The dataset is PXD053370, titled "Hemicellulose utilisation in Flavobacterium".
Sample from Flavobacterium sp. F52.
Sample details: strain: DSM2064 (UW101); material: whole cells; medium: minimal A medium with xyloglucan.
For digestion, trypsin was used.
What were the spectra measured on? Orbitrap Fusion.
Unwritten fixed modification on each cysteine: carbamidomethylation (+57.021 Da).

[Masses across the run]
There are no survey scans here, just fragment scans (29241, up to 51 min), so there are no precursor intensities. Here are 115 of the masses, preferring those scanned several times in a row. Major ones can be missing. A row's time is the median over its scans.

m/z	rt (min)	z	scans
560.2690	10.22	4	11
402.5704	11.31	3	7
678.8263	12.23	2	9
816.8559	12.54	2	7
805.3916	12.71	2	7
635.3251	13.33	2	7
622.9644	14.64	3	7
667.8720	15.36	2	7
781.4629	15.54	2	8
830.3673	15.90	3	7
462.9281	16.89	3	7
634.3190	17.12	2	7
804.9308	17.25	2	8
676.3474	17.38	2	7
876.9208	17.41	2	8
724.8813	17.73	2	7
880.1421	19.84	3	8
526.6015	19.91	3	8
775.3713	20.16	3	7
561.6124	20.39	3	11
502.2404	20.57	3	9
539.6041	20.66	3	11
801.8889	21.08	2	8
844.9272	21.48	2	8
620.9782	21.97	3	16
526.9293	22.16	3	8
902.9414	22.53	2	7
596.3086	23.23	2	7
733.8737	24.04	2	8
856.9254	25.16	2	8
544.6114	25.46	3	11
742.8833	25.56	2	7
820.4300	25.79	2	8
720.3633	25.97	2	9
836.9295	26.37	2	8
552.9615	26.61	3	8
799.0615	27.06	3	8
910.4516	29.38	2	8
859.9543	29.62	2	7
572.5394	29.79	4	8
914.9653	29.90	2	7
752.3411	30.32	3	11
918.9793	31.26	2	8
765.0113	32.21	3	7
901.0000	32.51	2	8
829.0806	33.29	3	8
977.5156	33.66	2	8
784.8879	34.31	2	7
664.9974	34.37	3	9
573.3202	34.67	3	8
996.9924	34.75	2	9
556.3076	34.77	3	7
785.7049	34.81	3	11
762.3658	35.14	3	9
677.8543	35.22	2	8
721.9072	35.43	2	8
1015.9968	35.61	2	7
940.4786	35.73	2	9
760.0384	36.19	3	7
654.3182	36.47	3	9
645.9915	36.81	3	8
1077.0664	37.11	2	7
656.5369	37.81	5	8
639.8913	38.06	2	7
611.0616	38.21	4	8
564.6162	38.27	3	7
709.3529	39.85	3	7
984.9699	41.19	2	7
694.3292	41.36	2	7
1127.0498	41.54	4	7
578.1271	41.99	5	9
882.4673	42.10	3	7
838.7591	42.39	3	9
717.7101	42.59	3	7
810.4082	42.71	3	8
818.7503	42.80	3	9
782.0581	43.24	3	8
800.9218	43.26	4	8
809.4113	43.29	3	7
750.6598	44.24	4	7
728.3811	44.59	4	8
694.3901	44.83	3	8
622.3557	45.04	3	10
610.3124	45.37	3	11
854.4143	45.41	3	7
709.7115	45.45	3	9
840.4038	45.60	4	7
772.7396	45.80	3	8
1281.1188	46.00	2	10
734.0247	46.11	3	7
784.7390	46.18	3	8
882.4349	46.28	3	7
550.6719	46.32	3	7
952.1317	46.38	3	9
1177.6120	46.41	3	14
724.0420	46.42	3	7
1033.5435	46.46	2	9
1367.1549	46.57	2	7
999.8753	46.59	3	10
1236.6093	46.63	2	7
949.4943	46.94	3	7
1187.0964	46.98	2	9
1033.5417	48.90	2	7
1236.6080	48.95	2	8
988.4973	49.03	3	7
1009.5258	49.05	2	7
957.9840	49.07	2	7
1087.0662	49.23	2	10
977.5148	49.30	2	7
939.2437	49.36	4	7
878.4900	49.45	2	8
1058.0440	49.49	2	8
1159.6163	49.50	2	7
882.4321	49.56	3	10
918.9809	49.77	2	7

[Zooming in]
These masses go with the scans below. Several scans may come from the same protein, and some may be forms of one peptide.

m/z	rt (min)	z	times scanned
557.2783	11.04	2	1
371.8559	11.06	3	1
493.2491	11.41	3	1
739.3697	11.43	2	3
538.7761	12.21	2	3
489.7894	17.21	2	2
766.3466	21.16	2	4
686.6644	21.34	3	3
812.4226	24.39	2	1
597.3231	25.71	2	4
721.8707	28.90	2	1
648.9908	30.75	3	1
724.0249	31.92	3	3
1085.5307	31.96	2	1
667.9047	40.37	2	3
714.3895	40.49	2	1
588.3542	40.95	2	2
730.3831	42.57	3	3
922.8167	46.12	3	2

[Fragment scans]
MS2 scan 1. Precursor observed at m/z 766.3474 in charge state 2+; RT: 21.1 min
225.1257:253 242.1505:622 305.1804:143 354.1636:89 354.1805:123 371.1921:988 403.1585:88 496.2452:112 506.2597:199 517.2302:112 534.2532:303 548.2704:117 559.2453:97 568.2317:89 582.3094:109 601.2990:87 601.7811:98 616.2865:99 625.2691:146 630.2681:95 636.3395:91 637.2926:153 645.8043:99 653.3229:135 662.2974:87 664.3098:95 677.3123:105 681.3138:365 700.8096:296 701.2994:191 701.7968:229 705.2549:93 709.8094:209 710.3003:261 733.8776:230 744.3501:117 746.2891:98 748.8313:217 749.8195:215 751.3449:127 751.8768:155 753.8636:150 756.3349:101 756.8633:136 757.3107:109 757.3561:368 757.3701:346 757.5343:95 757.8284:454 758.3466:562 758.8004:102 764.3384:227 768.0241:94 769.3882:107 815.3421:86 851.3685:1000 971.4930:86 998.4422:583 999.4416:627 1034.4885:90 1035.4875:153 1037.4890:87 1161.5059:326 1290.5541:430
Fragment matches:
y3	305.1804
y5	548.2704
y6	677.3123
y7	764.3384
y8	851.3685
y9	998.4422
y10	1161.5059
y11	1290.5541
y12++	709.8094
b2	242.1505
b3	371.1921
b4	534.2532
b5	681.3138
y12-H2O++	700.8096
y12-NH3++	701.2994
b2-NH3	225.1257
b3-NH3	354.1636
b4-NH3	517.2302
b5-NH3	664.3098
a4	506.2597
p-H2O++	757.3561
p-NH3++	757.8284
y12-NH3++ isotope	701.7968
y9 isotope	999.4416
ID: LQEYFSSENETGK
ID confidence: high
Other candidates: nothing close

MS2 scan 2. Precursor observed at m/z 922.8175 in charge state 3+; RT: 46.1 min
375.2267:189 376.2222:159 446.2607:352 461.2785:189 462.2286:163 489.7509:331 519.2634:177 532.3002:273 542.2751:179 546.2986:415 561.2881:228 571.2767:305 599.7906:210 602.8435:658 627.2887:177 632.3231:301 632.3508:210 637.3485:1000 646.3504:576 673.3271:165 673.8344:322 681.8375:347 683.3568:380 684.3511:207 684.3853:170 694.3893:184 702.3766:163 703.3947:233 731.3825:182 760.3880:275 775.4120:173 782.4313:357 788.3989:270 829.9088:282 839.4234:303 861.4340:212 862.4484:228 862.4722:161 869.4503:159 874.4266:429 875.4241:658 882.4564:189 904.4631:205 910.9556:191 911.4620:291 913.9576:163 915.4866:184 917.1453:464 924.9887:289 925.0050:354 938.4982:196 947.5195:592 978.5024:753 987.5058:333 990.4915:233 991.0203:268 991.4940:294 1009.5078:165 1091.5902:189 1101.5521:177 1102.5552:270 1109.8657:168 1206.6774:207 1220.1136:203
Fragment matches:
y3	375.2267
y4	446.2607
y5	561.2881
y6	632.3231
y7	760.3880
y8	874.4266
y9	987.5058
y10	1101.5521
y12++	681.8375
b10	978.5024
b10++	489.7509
b11	1091.5902
b11++	546.2986
b12++	602.8435
b13++	646.3504
y10-H2O++	542.2751
y11-NH3++	599.7906
y12-NH3++	673.3271
y15-NH3++	829.9088
b9-H2O	861.4340
b13-H2O++	637.3485
b14-NH3++	694.3893
b18-NH3++	938.4982
p-NH3+++	917.1453
internal-LSLF	461.2785
ID: NAVAEHSLGVILSLFNNLNQADAEVK
ID confidence: high
Other candidates: nothing close

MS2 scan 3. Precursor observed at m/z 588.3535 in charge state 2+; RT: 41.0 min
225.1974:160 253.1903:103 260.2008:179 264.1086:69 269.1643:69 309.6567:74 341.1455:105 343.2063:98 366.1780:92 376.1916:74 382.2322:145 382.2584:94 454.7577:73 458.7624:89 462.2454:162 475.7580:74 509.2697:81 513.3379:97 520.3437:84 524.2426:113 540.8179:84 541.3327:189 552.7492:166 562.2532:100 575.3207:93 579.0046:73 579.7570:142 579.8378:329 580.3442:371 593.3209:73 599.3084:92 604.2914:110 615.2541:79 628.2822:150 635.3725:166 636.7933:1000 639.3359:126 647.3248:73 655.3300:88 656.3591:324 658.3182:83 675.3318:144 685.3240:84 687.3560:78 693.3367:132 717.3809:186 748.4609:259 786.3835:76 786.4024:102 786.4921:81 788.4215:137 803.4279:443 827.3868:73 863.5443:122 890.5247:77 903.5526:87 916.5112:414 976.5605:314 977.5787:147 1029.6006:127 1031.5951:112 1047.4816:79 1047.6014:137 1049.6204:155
Fragment matches:
y2	260.2008
y4	520.3437
y5	635.3725
y6	748.4609
y8	976.5605
y9	1047.6014
b5	541.3327
b6	656.3591
b7	803.4279
b8	916.5112
b8++	458.7624
b9	1029.6006
b6-NH3	639.3359
b7-NH3	786.4024
a5	513.3379
p-NH3++	579.8378
p-NH3++ isotope	580.3442
ID: KADLIDFLIK
ID confidence: high
Other candidates: nothing close

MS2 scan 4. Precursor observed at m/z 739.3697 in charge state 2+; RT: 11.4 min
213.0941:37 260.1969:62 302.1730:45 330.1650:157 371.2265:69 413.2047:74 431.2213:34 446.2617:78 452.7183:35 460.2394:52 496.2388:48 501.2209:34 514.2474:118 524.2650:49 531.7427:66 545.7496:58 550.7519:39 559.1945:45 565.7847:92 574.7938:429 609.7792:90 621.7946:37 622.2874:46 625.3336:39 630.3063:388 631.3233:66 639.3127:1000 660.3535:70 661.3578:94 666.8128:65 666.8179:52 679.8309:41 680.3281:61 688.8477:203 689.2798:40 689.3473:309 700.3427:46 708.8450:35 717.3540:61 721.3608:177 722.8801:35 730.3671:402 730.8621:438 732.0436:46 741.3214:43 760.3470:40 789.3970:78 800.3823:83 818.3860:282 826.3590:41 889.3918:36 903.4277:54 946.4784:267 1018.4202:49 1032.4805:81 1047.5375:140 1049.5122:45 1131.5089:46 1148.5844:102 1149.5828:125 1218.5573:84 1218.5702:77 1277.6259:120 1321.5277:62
Fragment matches:
y2	260.1969
y4	446.2617
y6	689.3473
y7	818.3860
y8	946.4784
y9	1047.5375
y9++	524.2650
y10	1148.5844
y10++	574.7938
y11	1277.6259
y11++	639.3127
y12++	688.8477
b3	330.1650
b4	431.2213
b6	660.3535
b7	789.3970
b8	903.4277
b9	1032.4805
b11	1218.5573
b11++	609.7792
y3-H2O	371.2265
y7-H2O	800.3823
y10-H2O++	565.7847
y11-H2O++	630.3063
y12-H2O++	679.8309
y12-NH3++	680.3281
b4-H2O	413.2047
b5-H2O	514.2474
a3	302.1730
p-H2O++	730.3671
p-NH3++	730.8621
internal-ETTK	460.2394
y10 isotope	1149.5828
ID: TVETTKENEGEIK
ID confidence: high
Other candidates: nothing close

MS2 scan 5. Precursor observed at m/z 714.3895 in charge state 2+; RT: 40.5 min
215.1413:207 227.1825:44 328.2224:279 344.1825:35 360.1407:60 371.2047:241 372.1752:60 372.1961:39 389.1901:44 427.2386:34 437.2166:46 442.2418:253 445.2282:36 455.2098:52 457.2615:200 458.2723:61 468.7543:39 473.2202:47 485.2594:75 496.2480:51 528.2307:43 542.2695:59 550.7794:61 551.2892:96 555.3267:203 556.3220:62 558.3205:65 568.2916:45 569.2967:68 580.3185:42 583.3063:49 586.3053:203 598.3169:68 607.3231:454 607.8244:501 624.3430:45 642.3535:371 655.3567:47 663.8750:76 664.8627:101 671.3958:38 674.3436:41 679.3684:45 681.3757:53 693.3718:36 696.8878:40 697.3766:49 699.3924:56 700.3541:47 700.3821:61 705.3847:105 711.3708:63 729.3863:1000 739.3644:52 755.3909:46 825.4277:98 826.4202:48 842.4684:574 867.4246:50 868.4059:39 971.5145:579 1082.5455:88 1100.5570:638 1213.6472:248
Fragment matches:
y3	371.2047
y4	442.2418
y5	555.3267
y6	642.3535
y7	729.3863
y8	842.4684
y9	971.5145
y10	1100.5570
y10++	550.7794
y11	1213.6472
y11++	607.3231
y12++	663.8750
b2	215.1413
b3	328.2224
b4	457.2615
b5	586.3053
b6	699.3924
y6-H2O	624.3430
y7-H2O	711.3708
y10-H2O	1082.5455
y10-NH3++	542.2695
y11-H2O++	598.3169
y12-NH3++	655.3567
b5-H2O	568.2916
b6-H2O	681.3757
a6	671.3958
p-H2O++	705.3847
internal-IEE	372.1752
internal-LIEE	485.2594
y11++ isotope	607.8244
ID: TLIEELSSLAHSK
ID confidence: high
Other candidates: nothing close

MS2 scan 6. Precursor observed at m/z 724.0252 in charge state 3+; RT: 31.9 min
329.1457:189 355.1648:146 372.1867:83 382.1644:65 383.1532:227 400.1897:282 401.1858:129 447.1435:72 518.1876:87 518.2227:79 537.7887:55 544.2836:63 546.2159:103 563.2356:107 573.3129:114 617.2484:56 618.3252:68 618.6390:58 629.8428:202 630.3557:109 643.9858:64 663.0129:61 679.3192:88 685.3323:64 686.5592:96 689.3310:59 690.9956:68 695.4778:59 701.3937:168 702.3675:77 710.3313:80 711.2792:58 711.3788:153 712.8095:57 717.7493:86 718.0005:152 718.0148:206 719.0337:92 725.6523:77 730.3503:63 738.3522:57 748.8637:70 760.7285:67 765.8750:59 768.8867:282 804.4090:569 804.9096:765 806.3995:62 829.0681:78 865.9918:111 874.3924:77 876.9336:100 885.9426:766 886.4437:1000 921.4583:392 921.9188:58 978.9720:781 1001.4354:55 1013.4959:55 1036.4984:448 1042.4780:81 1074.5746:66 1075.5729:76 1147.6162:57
Fragment matches:
y6	701.3937
y9	1074.5746
y9++	537.7887
y10++	573.3129
y11++	629.8428
y12++	711.3788
y13++	768.8867
y14++	804.4090
y15++	885.9426
y16++	921.4583
y17++	978.9720
y18+++	690.9956
b3	329.1457
b4	400.1897
b5	563.2356
y12-H2O++	702.3675
y15-H2O++	876.9336
b4-NH3	383.1532
b5-NH3	546.2159
b6-NH3	617.2484
a4	372.1867
p-H2O+++	718.0148
y14++ isotope	804.9096
y15++ isotope	886.4437
y9 isotope	1075.5729
ID: VNDAYADYLAMNKPSQLTR
ID confidence: high
Other candidates: nothing close

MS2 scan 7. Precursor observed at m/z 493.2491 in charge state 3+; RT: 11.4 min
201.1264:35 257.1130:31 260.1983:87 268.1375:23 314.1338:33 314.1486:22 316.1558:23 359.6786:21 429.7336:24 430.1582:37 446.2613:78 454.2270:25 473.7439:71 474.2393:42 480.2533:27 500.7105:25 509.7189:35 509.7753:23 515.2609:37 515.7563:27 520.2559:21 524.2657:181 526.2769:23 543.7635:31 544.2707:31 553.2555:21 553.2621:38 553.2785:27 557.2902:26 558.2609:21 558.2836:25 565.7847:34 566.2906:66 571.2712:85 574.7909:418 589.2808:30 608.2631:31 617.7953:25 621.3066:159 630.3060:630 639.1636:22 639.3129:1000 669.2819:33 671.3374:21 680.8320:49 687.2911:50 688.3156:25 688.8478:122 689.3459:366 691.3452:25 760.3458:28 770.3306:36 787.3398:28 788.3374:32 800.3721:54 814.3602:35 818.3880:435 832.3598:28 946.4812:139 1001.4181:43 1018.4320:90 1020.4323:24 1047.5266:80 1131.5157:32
The same neutral mass as scan 4, at another charge and at about the same time. Recurring here: that scan's y6, y7, y8, y9, y9++, y10++, y11++ and y12++.
Fragment matches:
y2	260.1983
y4	446.2613
y6	689.3459
y7	818.3880
y8	946.4812
y8++	473.7439
y9	1047.5266
y9++	524.2657
y10++	574.7909
y11++	639.3129
y12++	688.8478
b2	201.1264
y5-H2O	557.2902
y6-H2O	671.3374
y7-H2O	800.3721
y9-H2O++	515.2609
y9-NH3++	515.7563
y10-H2O++	565.7847
y11-H2O++	630.3060
internal-ENEG	430.1582
ID: TVETTKENEGEIK
ID confidence: high
Other candidates: nothing close

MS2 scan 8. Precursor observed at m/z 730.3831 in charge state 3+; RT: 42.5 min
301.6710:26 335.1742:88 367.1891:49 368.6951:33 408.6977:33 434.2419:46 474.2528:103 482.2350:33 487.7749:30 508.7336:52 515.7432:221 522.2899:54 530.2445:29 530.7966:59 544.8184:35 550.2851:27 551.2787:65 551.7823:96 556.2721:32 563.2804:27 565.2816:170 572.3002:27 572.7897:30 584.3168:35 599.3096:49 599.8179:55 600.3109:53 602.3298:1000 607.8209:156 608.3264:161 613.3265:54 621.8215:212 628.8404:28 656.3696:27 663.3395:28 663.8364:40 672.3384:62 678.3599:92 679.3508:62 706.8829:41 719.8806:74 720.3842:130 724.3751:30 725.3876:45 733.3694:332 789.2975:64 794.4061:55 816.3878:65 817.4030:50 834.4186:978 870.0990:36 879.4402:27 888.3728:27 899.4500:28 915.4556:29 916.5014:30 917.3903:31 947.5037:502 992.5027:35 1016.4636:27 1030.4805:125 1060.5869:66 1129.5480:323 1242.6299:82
Fragment matches:
y3	335.1742
y4	434.2419
y6	602.3298
y6++	301.6710
y7	733.3694
y7++	367.1891
y8	834.4186
y9	947.5037
y9++	474.2528
y10	1060.5869
y10++	530.7966
b5	600.3109
b7	816.3878
b7++	408.6977
b8	915.4556
b9	1030.4805
b9++	515.7432
b10	1129.5480
b10++	565.2816
b11	1242.6299
b11++	621.8215
b12++	678.3599
b14++	794.4061
y12-H2O++	628.8404
y16-H2O++	879.4402
b10-H2O++	556.2721
b13-H2O++	719.8806
p-H2O+++	724.3751
ID: IKDGWTDVDVIITMPAVMGK
ID confidence: high
Other candidates: nothing close

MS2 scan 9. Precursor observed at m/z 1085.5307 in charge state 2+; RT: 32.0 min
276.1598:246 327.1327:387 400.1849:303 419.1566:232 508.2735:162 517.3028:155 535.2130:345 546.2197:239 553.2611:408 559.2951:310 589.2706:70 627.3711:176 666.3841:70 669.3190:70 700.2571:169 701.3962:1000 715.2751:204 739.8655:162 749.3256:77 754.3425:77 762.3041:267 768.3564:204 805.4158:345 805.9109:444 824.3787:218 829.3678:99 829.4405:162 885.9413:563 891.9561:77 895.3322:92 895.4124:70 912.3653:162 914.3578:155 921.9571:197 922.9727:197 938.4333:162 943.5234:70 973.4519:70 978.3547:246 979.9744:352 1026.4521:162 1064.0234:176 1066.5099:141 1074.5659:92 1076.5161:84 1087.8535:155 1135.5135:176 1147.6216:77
The same neutral mass as scan 6, at another charge and at about the same time. Recurring here: scan 6's b4, y6, y9 and y15++.
Fragment matches:
y2	276.1598
y4	517.3028
y6	701.3962
y8	943.5234
y9	1074.5659
y15++	885.9413
b4	400.1849
b8	912.3653
b5-NH3	546.2197
b8-NH3	895.3322
p-H2O++	1076.5161
ID: VNDAYADYLAMNKPSQLTR
ID confidence: fairly high
Other candidates: nothing close

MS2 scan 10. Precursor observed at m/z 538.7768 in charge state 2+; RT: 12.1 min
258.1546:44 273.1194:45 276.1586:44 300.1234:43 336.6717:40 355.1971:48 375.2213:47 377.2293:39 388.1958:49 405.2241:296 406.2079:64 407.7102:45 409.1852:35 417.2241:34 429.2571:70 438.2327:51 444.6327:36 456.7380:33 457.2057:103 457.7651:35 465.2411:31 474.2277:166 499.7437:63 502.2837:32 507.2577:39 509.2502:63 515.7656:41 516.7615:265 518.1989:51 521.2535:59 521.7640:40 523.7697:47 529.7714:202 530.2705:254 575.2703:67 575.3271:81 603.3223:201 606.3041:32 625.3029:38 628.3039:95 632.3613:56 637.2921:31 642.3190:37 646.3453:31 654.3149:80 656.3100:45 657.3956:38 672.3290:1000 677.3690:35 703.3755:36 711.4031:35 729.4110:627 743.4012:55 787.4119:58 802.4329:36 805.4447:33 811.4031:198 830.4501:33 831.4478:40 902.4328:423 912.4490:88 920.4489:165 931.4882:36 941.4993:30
Fragment matches:
y4	474.2277
y5	575.2703
y6	672.3290
y6++	336.6717
y8++	465.2411
b3	405.2241
b4	502.2837
b5	603.3223
b7	787.4119
b8	902.4328
y2-NH3	273.1194
y4-NH3	457.2057
y6-H2O	654.3149
y7-NH3	811.4031
y7-NH3++	406.2079
y8-NH3	912.4490
b3-NH3	388.1958
a3	377.2293
a5	575.3271
p-H2O++	529.7714
p-NH3++	530.2705
internal-TR	258.1546
ID: FTRPTPSDR
ID confidence: high
Other candidates: nothing close
Likely also present: YGKPSAVVEK (2+, m/z 539.30): y3 375.2213, y6 632.3613, b7 703.3755, y7 729.4110, b9 931.4882

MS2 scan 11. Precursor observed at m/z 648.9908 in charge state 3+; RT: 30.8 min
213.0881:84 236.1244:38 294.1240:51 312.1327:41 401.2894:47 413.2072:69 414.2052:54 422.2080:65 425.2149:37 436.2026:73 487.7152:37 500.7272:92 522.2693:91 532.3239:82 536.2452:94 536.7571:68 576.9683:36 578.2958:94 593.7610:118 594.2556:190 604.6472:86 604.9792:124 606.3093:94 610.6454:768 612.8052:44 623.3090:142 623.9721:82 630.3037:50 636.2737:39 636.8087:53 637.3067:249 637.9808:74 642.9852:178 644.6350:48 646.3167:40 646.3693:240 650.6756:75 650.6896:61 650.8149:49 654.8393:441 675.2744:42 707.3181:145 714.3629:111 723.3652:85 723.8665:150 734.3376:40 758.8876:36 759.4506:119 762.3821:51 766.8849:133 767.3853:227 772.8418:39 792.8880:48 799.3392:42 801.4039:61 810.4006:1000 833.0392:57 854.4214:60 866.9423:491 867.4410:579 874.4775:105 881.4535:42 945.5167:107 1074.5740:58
Fragment matches:
y3	401.2894
y4	532.3239
y5	646.3693
y6	759.4506
y7	874.4775
y8	945.5167
y9	1074.5740
y10++	606.3093
y11++	654.8393
y12++	723.3652
y13++	766.8849
y14++	810.4006
y15++	866.9423
y15+++	578.2958
y16+++	610.6454
b2	213.0881
b4	413.2072
b6	637.3067
b7	734.3376
b8++	436.2026
b9++	500.7272
b10++	536.2452
b11++	593.7610
b13++	707.3181
b14++	772.8418
y11-NH3++	646.3167
y12-H2O++	714.3629
y14-H2O++	801.4039
p-H2O+++	642.9852
internal-LSSH	425.2149
internal-PLSSH	522.2693
y13++ isotope	767.3853
y15++ isotope	867.4410
ID: DPLSSHPHEADINMLIR
ID confidence: high
Other candidates: nothing close

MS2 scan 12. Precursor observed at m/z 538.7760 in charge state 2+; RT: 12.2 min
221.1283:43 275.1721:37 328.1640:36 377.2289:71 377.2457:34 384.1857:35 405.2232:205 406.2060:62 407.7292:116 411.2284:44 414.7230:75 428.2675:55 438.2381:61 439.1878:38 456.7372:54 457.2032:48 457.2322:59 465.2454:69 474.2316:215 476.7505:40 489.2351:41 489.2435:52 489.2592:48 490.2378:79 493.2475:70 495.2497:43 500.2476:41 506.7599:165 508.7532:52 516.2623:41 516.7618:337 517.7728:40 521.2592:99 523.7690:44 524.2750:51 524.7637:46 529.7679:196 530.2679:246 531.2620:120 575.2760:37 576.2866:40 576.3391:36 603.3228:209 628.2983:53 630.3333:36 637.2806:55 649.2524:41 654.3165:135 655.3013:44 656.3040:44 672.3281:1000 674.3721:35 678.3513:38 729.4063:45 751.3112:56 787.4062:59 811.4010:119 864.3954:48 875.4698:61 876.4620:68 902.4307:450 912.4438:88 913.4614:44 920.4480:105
Same precursor as scan 10 and at about the same time. Recurring here: scan 10's b3, b5, b7, b8, y4, y5, y6 and y8++.
Fragment matches:
y4	474.2316
y5	575.2760
y6	672.3281
y7++	414.7230
y8++	465.2454
b3	405.2232
b5	603.3228
b7	787.4062
b8	902.4307
y4-NH3	457.2032
y6-H2O	654.3165
y6-NH3	655.3013
y7-NH3	811.4010
y7-NH3++	406.2060
y8-NH3	912.4438
a2	221.1283
a3	377.2289
p-H2O++	529.7679
p-NH3++	530.2679
ID: FTRPTPSDR
ID confidence: high
Other candidates: nothing close

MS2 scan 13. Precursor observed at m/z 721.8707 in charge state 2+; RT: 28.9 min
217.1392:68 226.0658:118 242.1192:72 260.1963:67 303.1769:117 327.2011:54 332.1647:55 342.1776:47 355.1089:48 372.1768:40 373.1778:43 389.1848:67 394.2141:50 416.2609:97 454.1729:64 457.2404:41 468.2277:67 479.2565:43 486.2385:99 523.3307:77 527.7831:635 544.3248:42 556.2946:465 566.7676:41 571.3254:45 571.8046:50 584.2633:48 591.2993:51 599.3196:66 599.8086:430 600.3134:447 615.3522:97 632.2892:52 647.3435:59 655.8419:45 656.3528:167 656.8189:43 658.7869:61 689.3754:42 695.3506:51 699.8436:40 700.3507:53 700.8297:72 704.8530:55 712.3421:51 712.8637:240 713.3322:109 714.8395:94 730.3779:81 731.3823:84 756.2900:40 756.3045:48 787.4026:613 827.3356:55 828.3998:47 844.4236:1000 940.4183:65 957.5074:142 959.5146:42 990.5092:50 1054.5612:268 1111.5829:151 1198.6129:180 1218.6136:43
Fragment matches:
y3	303.1769
y4	416.2609
y5	544.3248
y6	615.3522
y7	730.3779
y8	787.4026
y9	844.4236
y10	957.5074
y10++	479.2565
y11	1054.5612
y11++	527.7831
y12	1111.5829
y12++	556.2946
y13	1198.6129
y13++	599.8086
b3	332.1647
b4	389.1848
b5	486.2385
b6	599.3196
b9	828.3998
y13-NH3++	591.2993
y14-H2O++	647.3435
b5-H2O	468.2277
b8-H2O	695.3506
a2	217.1392
a6	571.3254
p-H2O++	712.8637
y13++ isotope	600.3134
ID: MLSGPLGGDAQIAGR
ID confidence: high
Other candidates: nothing close

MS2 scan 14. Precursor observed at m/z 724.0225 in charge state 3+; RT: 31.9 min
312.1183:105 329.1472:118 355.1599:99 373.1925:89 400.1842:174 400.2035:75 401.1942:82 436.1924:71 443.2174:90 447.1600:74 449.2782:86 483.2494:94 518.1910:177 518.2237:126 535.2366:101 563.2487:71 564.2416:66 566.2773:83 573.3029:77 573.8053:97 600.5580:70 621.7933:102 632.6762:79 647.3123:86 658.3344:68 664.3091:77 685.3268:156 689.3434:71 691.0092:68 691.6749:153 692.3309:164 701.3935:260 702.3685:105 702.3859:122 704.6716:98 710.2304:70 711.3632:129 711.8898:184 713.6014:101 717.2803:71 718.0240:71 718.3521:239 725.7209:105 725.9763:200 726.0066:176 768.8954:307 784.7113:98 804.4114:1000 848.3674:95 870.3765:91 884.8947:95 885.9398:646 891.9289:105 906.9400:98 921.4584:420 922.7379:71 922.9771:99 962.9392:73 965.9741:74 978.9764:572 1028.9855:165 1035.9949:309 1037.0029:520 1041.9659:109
Same neutral mass as scan 9, at another charge and at about the same time. Shared peaks include scan 9's b4, y6 and y15++.
Fragment matches:
y6	701.3935
y10++	573.3029
y13++	768.8954
y14++	804.4114
y15++	885.9398
y16++	921.4584
y17++	978.9764
y18++	1035.9949
b3	329.1472
b4	400.1842
b5	563.2487
y12-H2O++	702.3685
b3-NH3	312.1183
p-H2O+++	718.0240
p-NH3+++	718.3521
y10++ isotope	573.8053
ID: VNDAYADYLAMNKPSQLTR
ID confidence: fairly high
Other candidates: nothing close

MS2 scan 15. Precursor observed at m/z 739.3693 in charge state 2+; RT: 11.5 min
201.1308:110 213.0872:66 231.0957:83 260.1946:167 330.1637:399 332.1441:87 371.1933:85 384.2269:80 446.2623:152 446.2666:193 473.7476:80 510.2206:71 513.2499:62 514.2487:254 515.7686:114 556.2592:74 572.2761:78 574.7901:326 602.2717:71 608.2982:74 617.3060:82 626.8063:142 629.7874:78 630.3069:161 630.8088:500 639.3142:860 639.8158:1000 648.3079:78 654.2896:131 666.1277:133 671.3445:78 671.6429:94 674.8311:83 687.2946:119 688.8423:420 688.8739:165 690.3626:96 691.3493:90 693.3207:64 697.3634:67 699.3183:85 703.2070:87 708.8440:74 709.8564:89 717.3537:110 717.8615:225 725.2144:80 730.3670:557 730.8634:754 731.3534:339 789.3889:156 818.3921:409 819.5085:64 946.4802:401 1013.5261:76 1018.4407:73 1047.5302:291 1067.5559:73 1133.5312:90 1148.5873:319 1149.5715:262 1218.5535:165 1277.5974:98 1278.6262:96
The same precursor as scan 4 and at about the same time. The peaks in common include scan 4's y7, y8, y9, y10, y10++, y11, y11++ and y12++.
Fragment matches:
y2	260.1946
y4	446.2623
y7	818.3921
y8	946.4802
y8++	473.7476
y9	1047.5302
y10	1148.5873
y10++	574.7901
y11	1277.5974
y11++	639.3142
y12++	688.8423
b3	330.1637
b7	789.3889
b11	1218.5535
y6-H2O	671.3445
y11-H2O++	630.3069
y11-NH3++	630.8088
b5-H2O	514.2487
p-H2O++	730.3670
p-NH3++	730.8634
internal-ET-H2O	213.0872
internal-ET	231.0957
internal-ETT	332.1441
y11++ isotope	639.8158
ID: TVETTKENEGEIK
ID confidence: high
Other candidates: nothing close

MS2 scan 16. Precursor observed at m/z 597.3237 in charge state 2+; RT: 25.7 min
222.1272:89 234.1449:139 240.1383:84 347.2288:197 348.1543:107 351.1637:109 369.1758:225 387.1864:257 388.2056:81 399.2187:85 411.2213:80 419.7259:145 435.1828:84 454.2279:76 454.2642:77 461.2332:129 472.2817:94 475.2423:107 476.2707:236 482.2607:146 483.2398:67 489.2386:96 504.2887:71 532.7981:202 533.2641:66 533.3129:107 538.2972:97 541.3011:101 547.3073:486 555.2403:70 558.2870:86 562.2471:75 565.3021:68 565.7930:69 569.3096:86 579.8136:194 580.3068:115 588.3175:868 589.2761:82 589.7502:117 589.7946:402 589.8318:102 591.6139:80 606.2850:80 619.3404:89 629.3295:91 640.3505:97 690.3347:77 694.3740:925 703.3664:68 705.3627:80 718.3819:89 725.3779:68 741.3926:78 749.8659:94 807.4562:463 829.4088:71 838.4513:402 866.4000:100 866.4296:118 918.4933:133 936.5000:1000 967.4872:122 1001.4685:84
Fragment matches:
y2	234.1449
y3	347.2288
y4	476.2707
y5	547.3073
y6	694.3740
y7	807.4562
y8	936.5000
y9++	532.7981
b3	387.1864
b6	718.3819
y8-H2O	918.4933
b3-H2O	369.1758
b4-H2O	482.2607
b4-NH3	483.2398
b5-H2O	629.3295
b7-H2O	829.4088
p-H2O++	588.3175
internal-FAE	348.1543
ID: EKELFAELSK
ID confidence: high
Other candidates: nothing close

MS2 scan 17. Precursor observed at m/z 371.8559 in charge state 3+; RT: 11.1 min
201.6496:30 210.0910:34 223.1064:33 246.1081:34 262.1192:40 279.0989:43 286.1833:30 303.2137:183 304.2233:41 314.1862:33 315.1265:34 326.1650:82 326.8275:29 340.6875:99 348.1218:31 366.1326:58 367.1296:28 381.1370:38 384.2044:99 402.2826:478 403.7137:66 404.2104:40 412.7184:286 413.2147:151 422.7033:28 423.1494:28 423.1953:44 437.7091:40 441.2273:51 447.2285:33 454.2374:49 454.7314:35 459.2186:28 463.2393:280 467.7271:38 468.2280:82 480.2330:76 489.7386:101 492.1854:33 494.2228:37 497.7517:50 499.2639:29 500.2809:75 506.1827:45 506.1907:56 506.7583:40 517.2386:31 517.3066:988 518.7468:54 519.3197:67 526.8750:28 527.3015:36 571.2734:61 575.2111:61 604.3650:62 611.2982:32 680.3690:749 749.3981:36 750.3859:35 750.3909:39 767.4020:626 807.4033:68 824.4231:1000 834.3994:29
Fragment matches:
y2	303.2137
y3	402.2826
y4	517.3066
y5	680.3690
y5++	340.6875
y6	767.4020
y6++	384.2044
y7	824.4231
y7++	412.7184
y8++	463.2393
y9++	506.7583
y2-NH3	286.1833
y4-NH3	500.2809
y6-H2O	749.3981
y7-NH3	807.4033
y7-H2O++	403.7137
y8-H2O++	454.2374
y8-NH3++	454.7314
y9-H2O++	497.7517
internal-STG	246.1081
internal-YD	279.0989
internal-GSYD	423.1494
ID: TSTGSYDVKR
ID confidence: high
Other candidates: nothing close

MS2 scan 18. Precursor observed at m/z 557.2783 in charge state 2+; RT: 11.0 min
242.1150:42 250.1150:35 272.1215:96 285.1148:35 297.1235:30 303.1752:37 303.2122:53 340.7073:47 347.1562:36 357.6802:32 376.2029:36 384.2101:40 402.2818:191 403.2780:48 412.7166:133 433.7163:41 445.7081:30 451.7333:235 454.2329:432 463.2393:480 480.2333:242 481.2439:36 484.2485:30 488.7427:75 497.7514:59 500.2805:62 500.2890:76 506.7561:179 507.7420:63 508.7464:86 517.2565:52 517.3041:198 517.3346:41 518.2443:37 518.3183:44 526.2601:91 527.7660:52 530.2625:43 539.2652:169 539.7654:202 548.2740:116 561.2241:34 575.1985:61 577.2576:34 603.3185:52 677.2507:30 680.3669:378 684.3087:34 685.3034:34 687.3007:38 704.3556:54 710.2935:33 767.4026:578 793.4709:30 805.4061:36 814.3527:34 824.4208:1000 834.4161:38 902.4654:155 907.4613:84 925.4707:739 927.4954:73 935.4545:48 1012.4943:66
Same neutral mass as scan 17, at another charge and at about the same time. Shared peaks include that scan's y4, y5, y6, y6++, y7, y7++, y8++ and y9++.
Fragment matches:
y2	303.2122
y3	402.2818
y4	517.3041
y5	680.3669
y6	767.4026
y6++	384.2101
y7	824.4208
y7++	412.7166
y8	925.4707
y8++	463.2393
y9	1012.4943
y9++	506.7561
b4	347.1562
y4-NH3	500.2805
y8-H2O	907.4613
y8-H2O++	454.2329
y9-H2O++	497.7514
b3-H2O	272.1215
p-H2O++	548.2740
ID: TSTGSYDVKR
ID confidence: high
Other candidates: nothing close

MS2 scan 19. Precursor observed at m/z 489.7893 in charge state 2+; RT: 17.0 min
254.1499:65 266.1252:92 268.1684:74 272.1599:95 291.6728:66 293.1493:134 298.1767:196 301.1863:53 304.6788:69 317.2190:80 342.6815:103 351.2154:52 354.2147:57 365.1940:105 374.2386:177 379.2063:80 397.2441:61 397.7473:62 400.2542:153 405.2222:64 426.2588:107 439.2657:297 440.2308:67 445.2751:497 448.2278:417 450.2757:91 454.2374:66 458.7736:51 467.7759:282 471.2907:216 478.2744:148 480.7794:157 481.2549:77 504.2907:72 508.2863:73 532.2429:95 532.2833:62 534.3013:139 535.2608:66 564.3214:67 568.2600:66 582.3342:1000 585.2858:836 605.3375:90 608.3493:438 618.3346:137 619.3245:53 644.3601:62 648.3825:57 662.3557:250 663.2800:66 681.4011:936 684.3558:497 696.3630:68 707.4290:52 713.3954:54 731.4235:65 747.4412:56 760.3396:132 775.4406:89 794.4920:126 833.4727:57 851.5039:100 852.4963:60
Fragment matches:
y3	317.2190
y4	374.2386
y5	445.2751
y6	582.3342
y6++	291.6728
y7	681.4011
y8	794.4920
y8++	397.7473
y9	851.5039
y9++	426.2588
b3	298.1767
b4	397.2441
b5	534.3013
b6	605.3375
b7	662.3557
b8	775.4406
b7-H2O	644.3601
p-H2O++	480.7794
internal-HAG	266.1252
internal-VHAG	365.1940
internal-HAGI	379.2063
ID: [+26.0157]-TGIVHAGIGK
ID confidence: medium
Other candidates: nothing close

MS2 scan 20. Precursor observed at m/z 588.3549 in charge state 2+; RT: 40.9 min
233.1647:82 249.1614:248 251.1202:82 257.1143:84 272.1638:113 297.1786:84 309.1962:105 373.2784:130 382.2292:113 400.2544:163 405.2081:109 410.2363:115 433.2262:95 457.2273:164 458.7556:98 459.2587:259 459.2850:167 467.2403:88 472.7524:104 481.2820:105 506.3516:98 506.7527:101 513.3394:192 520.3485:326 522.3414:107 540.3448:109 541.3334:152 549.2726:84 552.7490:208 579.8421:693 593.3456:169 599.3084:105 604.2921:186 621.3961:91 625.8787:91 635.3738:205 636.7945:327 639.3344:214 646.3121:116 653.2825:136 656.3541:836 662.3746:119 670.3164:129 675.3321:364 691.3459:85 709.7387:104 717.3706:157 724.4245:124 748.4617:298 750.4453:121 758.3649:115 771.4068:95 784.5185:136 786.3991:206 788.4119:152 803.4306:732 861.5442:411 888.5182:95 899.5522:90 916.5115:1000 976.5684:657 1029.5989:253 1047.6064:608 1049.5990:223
Same precursor as scan 3 and at about the same time. The peaks in common include scan 3's b8, b8++, b9, y4, y5, y6, y8 and y9.
Fragment matches:
y3	373.2784
y4	520.3485
y5	635.3738
y6	748.4617
y7	861.5442
y8	976.5684
y9	1047.6064
b5	541.3334
b6	656.3541
b7	803.4306
b8	916.5115
b8++	458.7556
b9	1029.5989
b4-H2O	410.2363
b6-NH3	639.3344
b7-NH3	786.3991
a5	513.3394
a8	888.5182
p-NH3++	579.8421
internal-DLID	457.2273
ID: KADLIDFLIK
ID confidence: high
Other candidates: nothing close

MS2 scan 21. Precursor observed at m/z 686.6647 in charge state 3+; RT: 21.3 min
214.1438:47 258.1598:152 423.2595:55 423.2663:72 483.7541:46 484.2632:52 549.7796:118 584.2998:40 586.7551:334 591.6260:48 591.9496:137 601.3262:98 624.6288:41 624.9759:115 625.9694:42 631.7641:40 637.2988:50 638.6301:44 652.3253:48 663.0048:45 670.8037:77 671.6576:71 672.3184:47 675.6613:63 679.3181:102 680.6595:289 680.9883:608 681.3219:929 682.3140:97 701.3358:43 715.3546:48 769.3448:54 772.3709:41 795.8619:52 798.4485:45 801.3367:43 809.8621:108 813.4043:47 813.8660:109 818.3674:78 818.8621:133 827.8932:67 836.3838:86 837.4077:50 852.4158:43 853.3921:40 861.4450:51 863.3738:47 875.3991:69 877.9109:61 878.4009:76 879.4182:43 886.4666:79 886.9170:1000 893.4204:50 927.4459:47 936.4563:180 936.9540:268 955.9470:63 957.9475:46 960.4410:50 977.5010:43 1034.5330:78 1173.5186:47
Fragment matches:
y3	423.2595
y8	960.4410
y10++	586.7551
y14++	836.3838
y15++	886.9170
y16++	936.4563
b7	886.4666
b9++	549.7796
b12++	679.3181
b14++	818.3674
y14-NH3++	827.8932
y15-H2O++	877.9109
y15-NH3++	878.4009
y16-H2O++	927.4459
b8-NH3++	483.7541
b12-NH3++	670.8037
b14-NH3++	809.8621
a2	258.1598
p-H2O+++	680.6595
p-NH3+++	680.9883
p-NH3+++ isotope	681.3219
b14++ isotope	818.8621
y16++ isotope	936.9540
ID: WVTENKKPDGSDYDIYK
ID confidence: fairly high
Other candidates: nothing close

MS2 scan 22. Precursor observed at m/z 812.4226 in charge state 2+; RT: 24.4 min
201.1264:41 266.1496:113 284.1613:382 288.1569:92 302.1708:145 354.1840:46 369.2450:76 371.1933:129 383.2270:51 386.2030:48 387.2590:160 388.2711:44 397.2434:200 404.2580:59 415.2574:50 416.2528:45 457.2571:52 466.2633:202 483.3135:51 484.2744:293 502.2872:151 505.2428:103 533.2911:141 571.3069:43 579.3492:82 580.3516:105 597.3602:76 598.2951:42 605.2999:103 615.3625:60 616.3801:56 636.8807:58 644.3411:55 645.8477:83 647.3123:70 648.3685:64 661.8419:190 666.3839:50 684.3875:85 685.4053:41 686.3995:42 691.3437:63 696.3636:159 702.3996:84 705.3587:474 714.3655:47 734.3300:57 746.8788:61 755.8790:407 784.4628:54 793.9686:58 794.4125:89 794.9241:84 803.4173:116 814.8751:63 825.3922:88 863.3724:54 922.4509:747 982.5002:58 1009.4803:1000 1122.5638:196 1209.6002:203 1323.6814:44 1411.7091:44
Fragment matches:
y4	533.2911
y6	825.3922
y7	922.4509
y8	1009.4803
y8++	505.2428
y9	1122.5638
y10	1209.6002
y10++	605.2999
y11++	661.8419
y12++	705.3587
y13++	755.8790
b3	302.1708
b4	415.2574
b5	502.2872
b6	615.3625
b7	702.3996
y12-H2O++	696.3636
y13-H2O++	746.8788
b3-H2O	284.1613
b4-H2O	397.2434
b5-H2O	484.2744
b6-H2O	597.3602
b7-H2O	684.3875
a4	387.2590
p-H2O++	803.4173
internal-SLS	288.1569
ID: ITSLSISPYEEKEK
ID confidence: high
Other candidates: nothing close

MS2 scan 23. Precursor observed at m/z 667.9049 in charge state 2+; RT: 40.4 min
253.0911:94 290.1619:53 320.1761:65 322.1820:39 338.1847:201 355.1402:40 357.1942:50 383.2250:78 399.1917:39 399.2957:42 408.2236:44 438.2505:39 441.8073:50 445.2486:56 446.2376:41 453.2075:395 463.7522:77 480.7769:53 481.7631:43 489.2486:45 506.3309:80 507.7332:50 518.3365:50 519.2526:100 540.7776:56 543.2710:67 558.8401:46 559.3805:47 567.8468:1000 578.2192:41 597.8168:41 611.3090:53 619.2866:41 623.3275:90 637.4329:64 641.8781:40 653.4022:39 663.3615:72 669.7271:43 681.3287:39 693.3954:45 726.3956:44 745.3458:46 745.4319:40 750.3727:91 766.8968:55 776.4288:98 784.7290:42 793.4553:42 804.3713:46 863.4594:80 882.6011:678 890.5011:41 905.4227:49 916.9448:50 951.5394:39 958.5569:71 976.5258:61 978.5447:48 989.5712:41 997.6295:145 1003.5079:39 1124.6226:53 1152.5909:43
Fragment matches:
y5	559.3805
y8	882.6011
y8++	441.8073
y9	997.6295
y10++	567.8468
b3	338.1847
b4	453.2075
b7	776.4288
b8	863.4594
y10-H2O++	558.8401
internal-HD	253.0911
ID: SIHDPILSLIVK
ID confidence: fairly high
Other candidates: nothing close

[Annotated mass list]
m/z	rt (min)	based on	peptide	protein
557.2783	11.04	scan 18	TSTGSYDVKR	-
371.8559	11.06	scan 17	TSTGSYDVKR	-
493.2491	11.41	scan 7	TVETTKENEGEIK	-
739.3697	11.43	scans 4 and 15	TVETTKENEGEIK	-
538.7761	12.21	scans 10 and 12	FTRPTPSDR	-
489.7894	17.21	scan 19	[+26.0157]-TGIVHAGIGK (uncertain)	rplA, if the peptide is right
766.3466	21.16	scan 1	LQEYFSSENETGK	-
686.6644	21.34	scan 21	WVTENKKPDGSDYDIYK	-
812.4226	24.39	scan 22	ITSLSISPYEEKEK	-
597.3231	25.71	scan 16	EKELFAELSK	-
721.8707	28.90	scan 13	MLSGPLGGDAQIAGR	mgsA
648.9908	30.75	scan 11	DPLSSHPHEADINMLIR	mgsA
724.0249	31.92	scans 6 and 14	VNDAYADYLAMNKPSQLTR	-
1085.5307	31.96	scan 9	VNDAYADYLAMNKPSQLTR	-
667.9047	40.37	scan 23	SIHDPILSLIVK	-
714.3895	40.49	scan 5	TLIEELSSLAHSK	-
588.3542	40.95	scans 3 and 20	KADLIDFLIK	mgsA
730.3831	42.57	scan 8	IKDGWTDVDVIITMPAVMGK	rplA
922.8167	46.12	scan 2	NAVAEHSLGVILSLFNNLNQADAEVK	-

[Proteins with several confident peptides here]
- Scans 3, 11, 13 and 20: 3 peptides of Methylglyoxal synthase (mgsA, A0A444W5S6, Flavobacterium anhuiense). These scans cover residues 21-30, 62-76 and 90-106 of its 133 residues.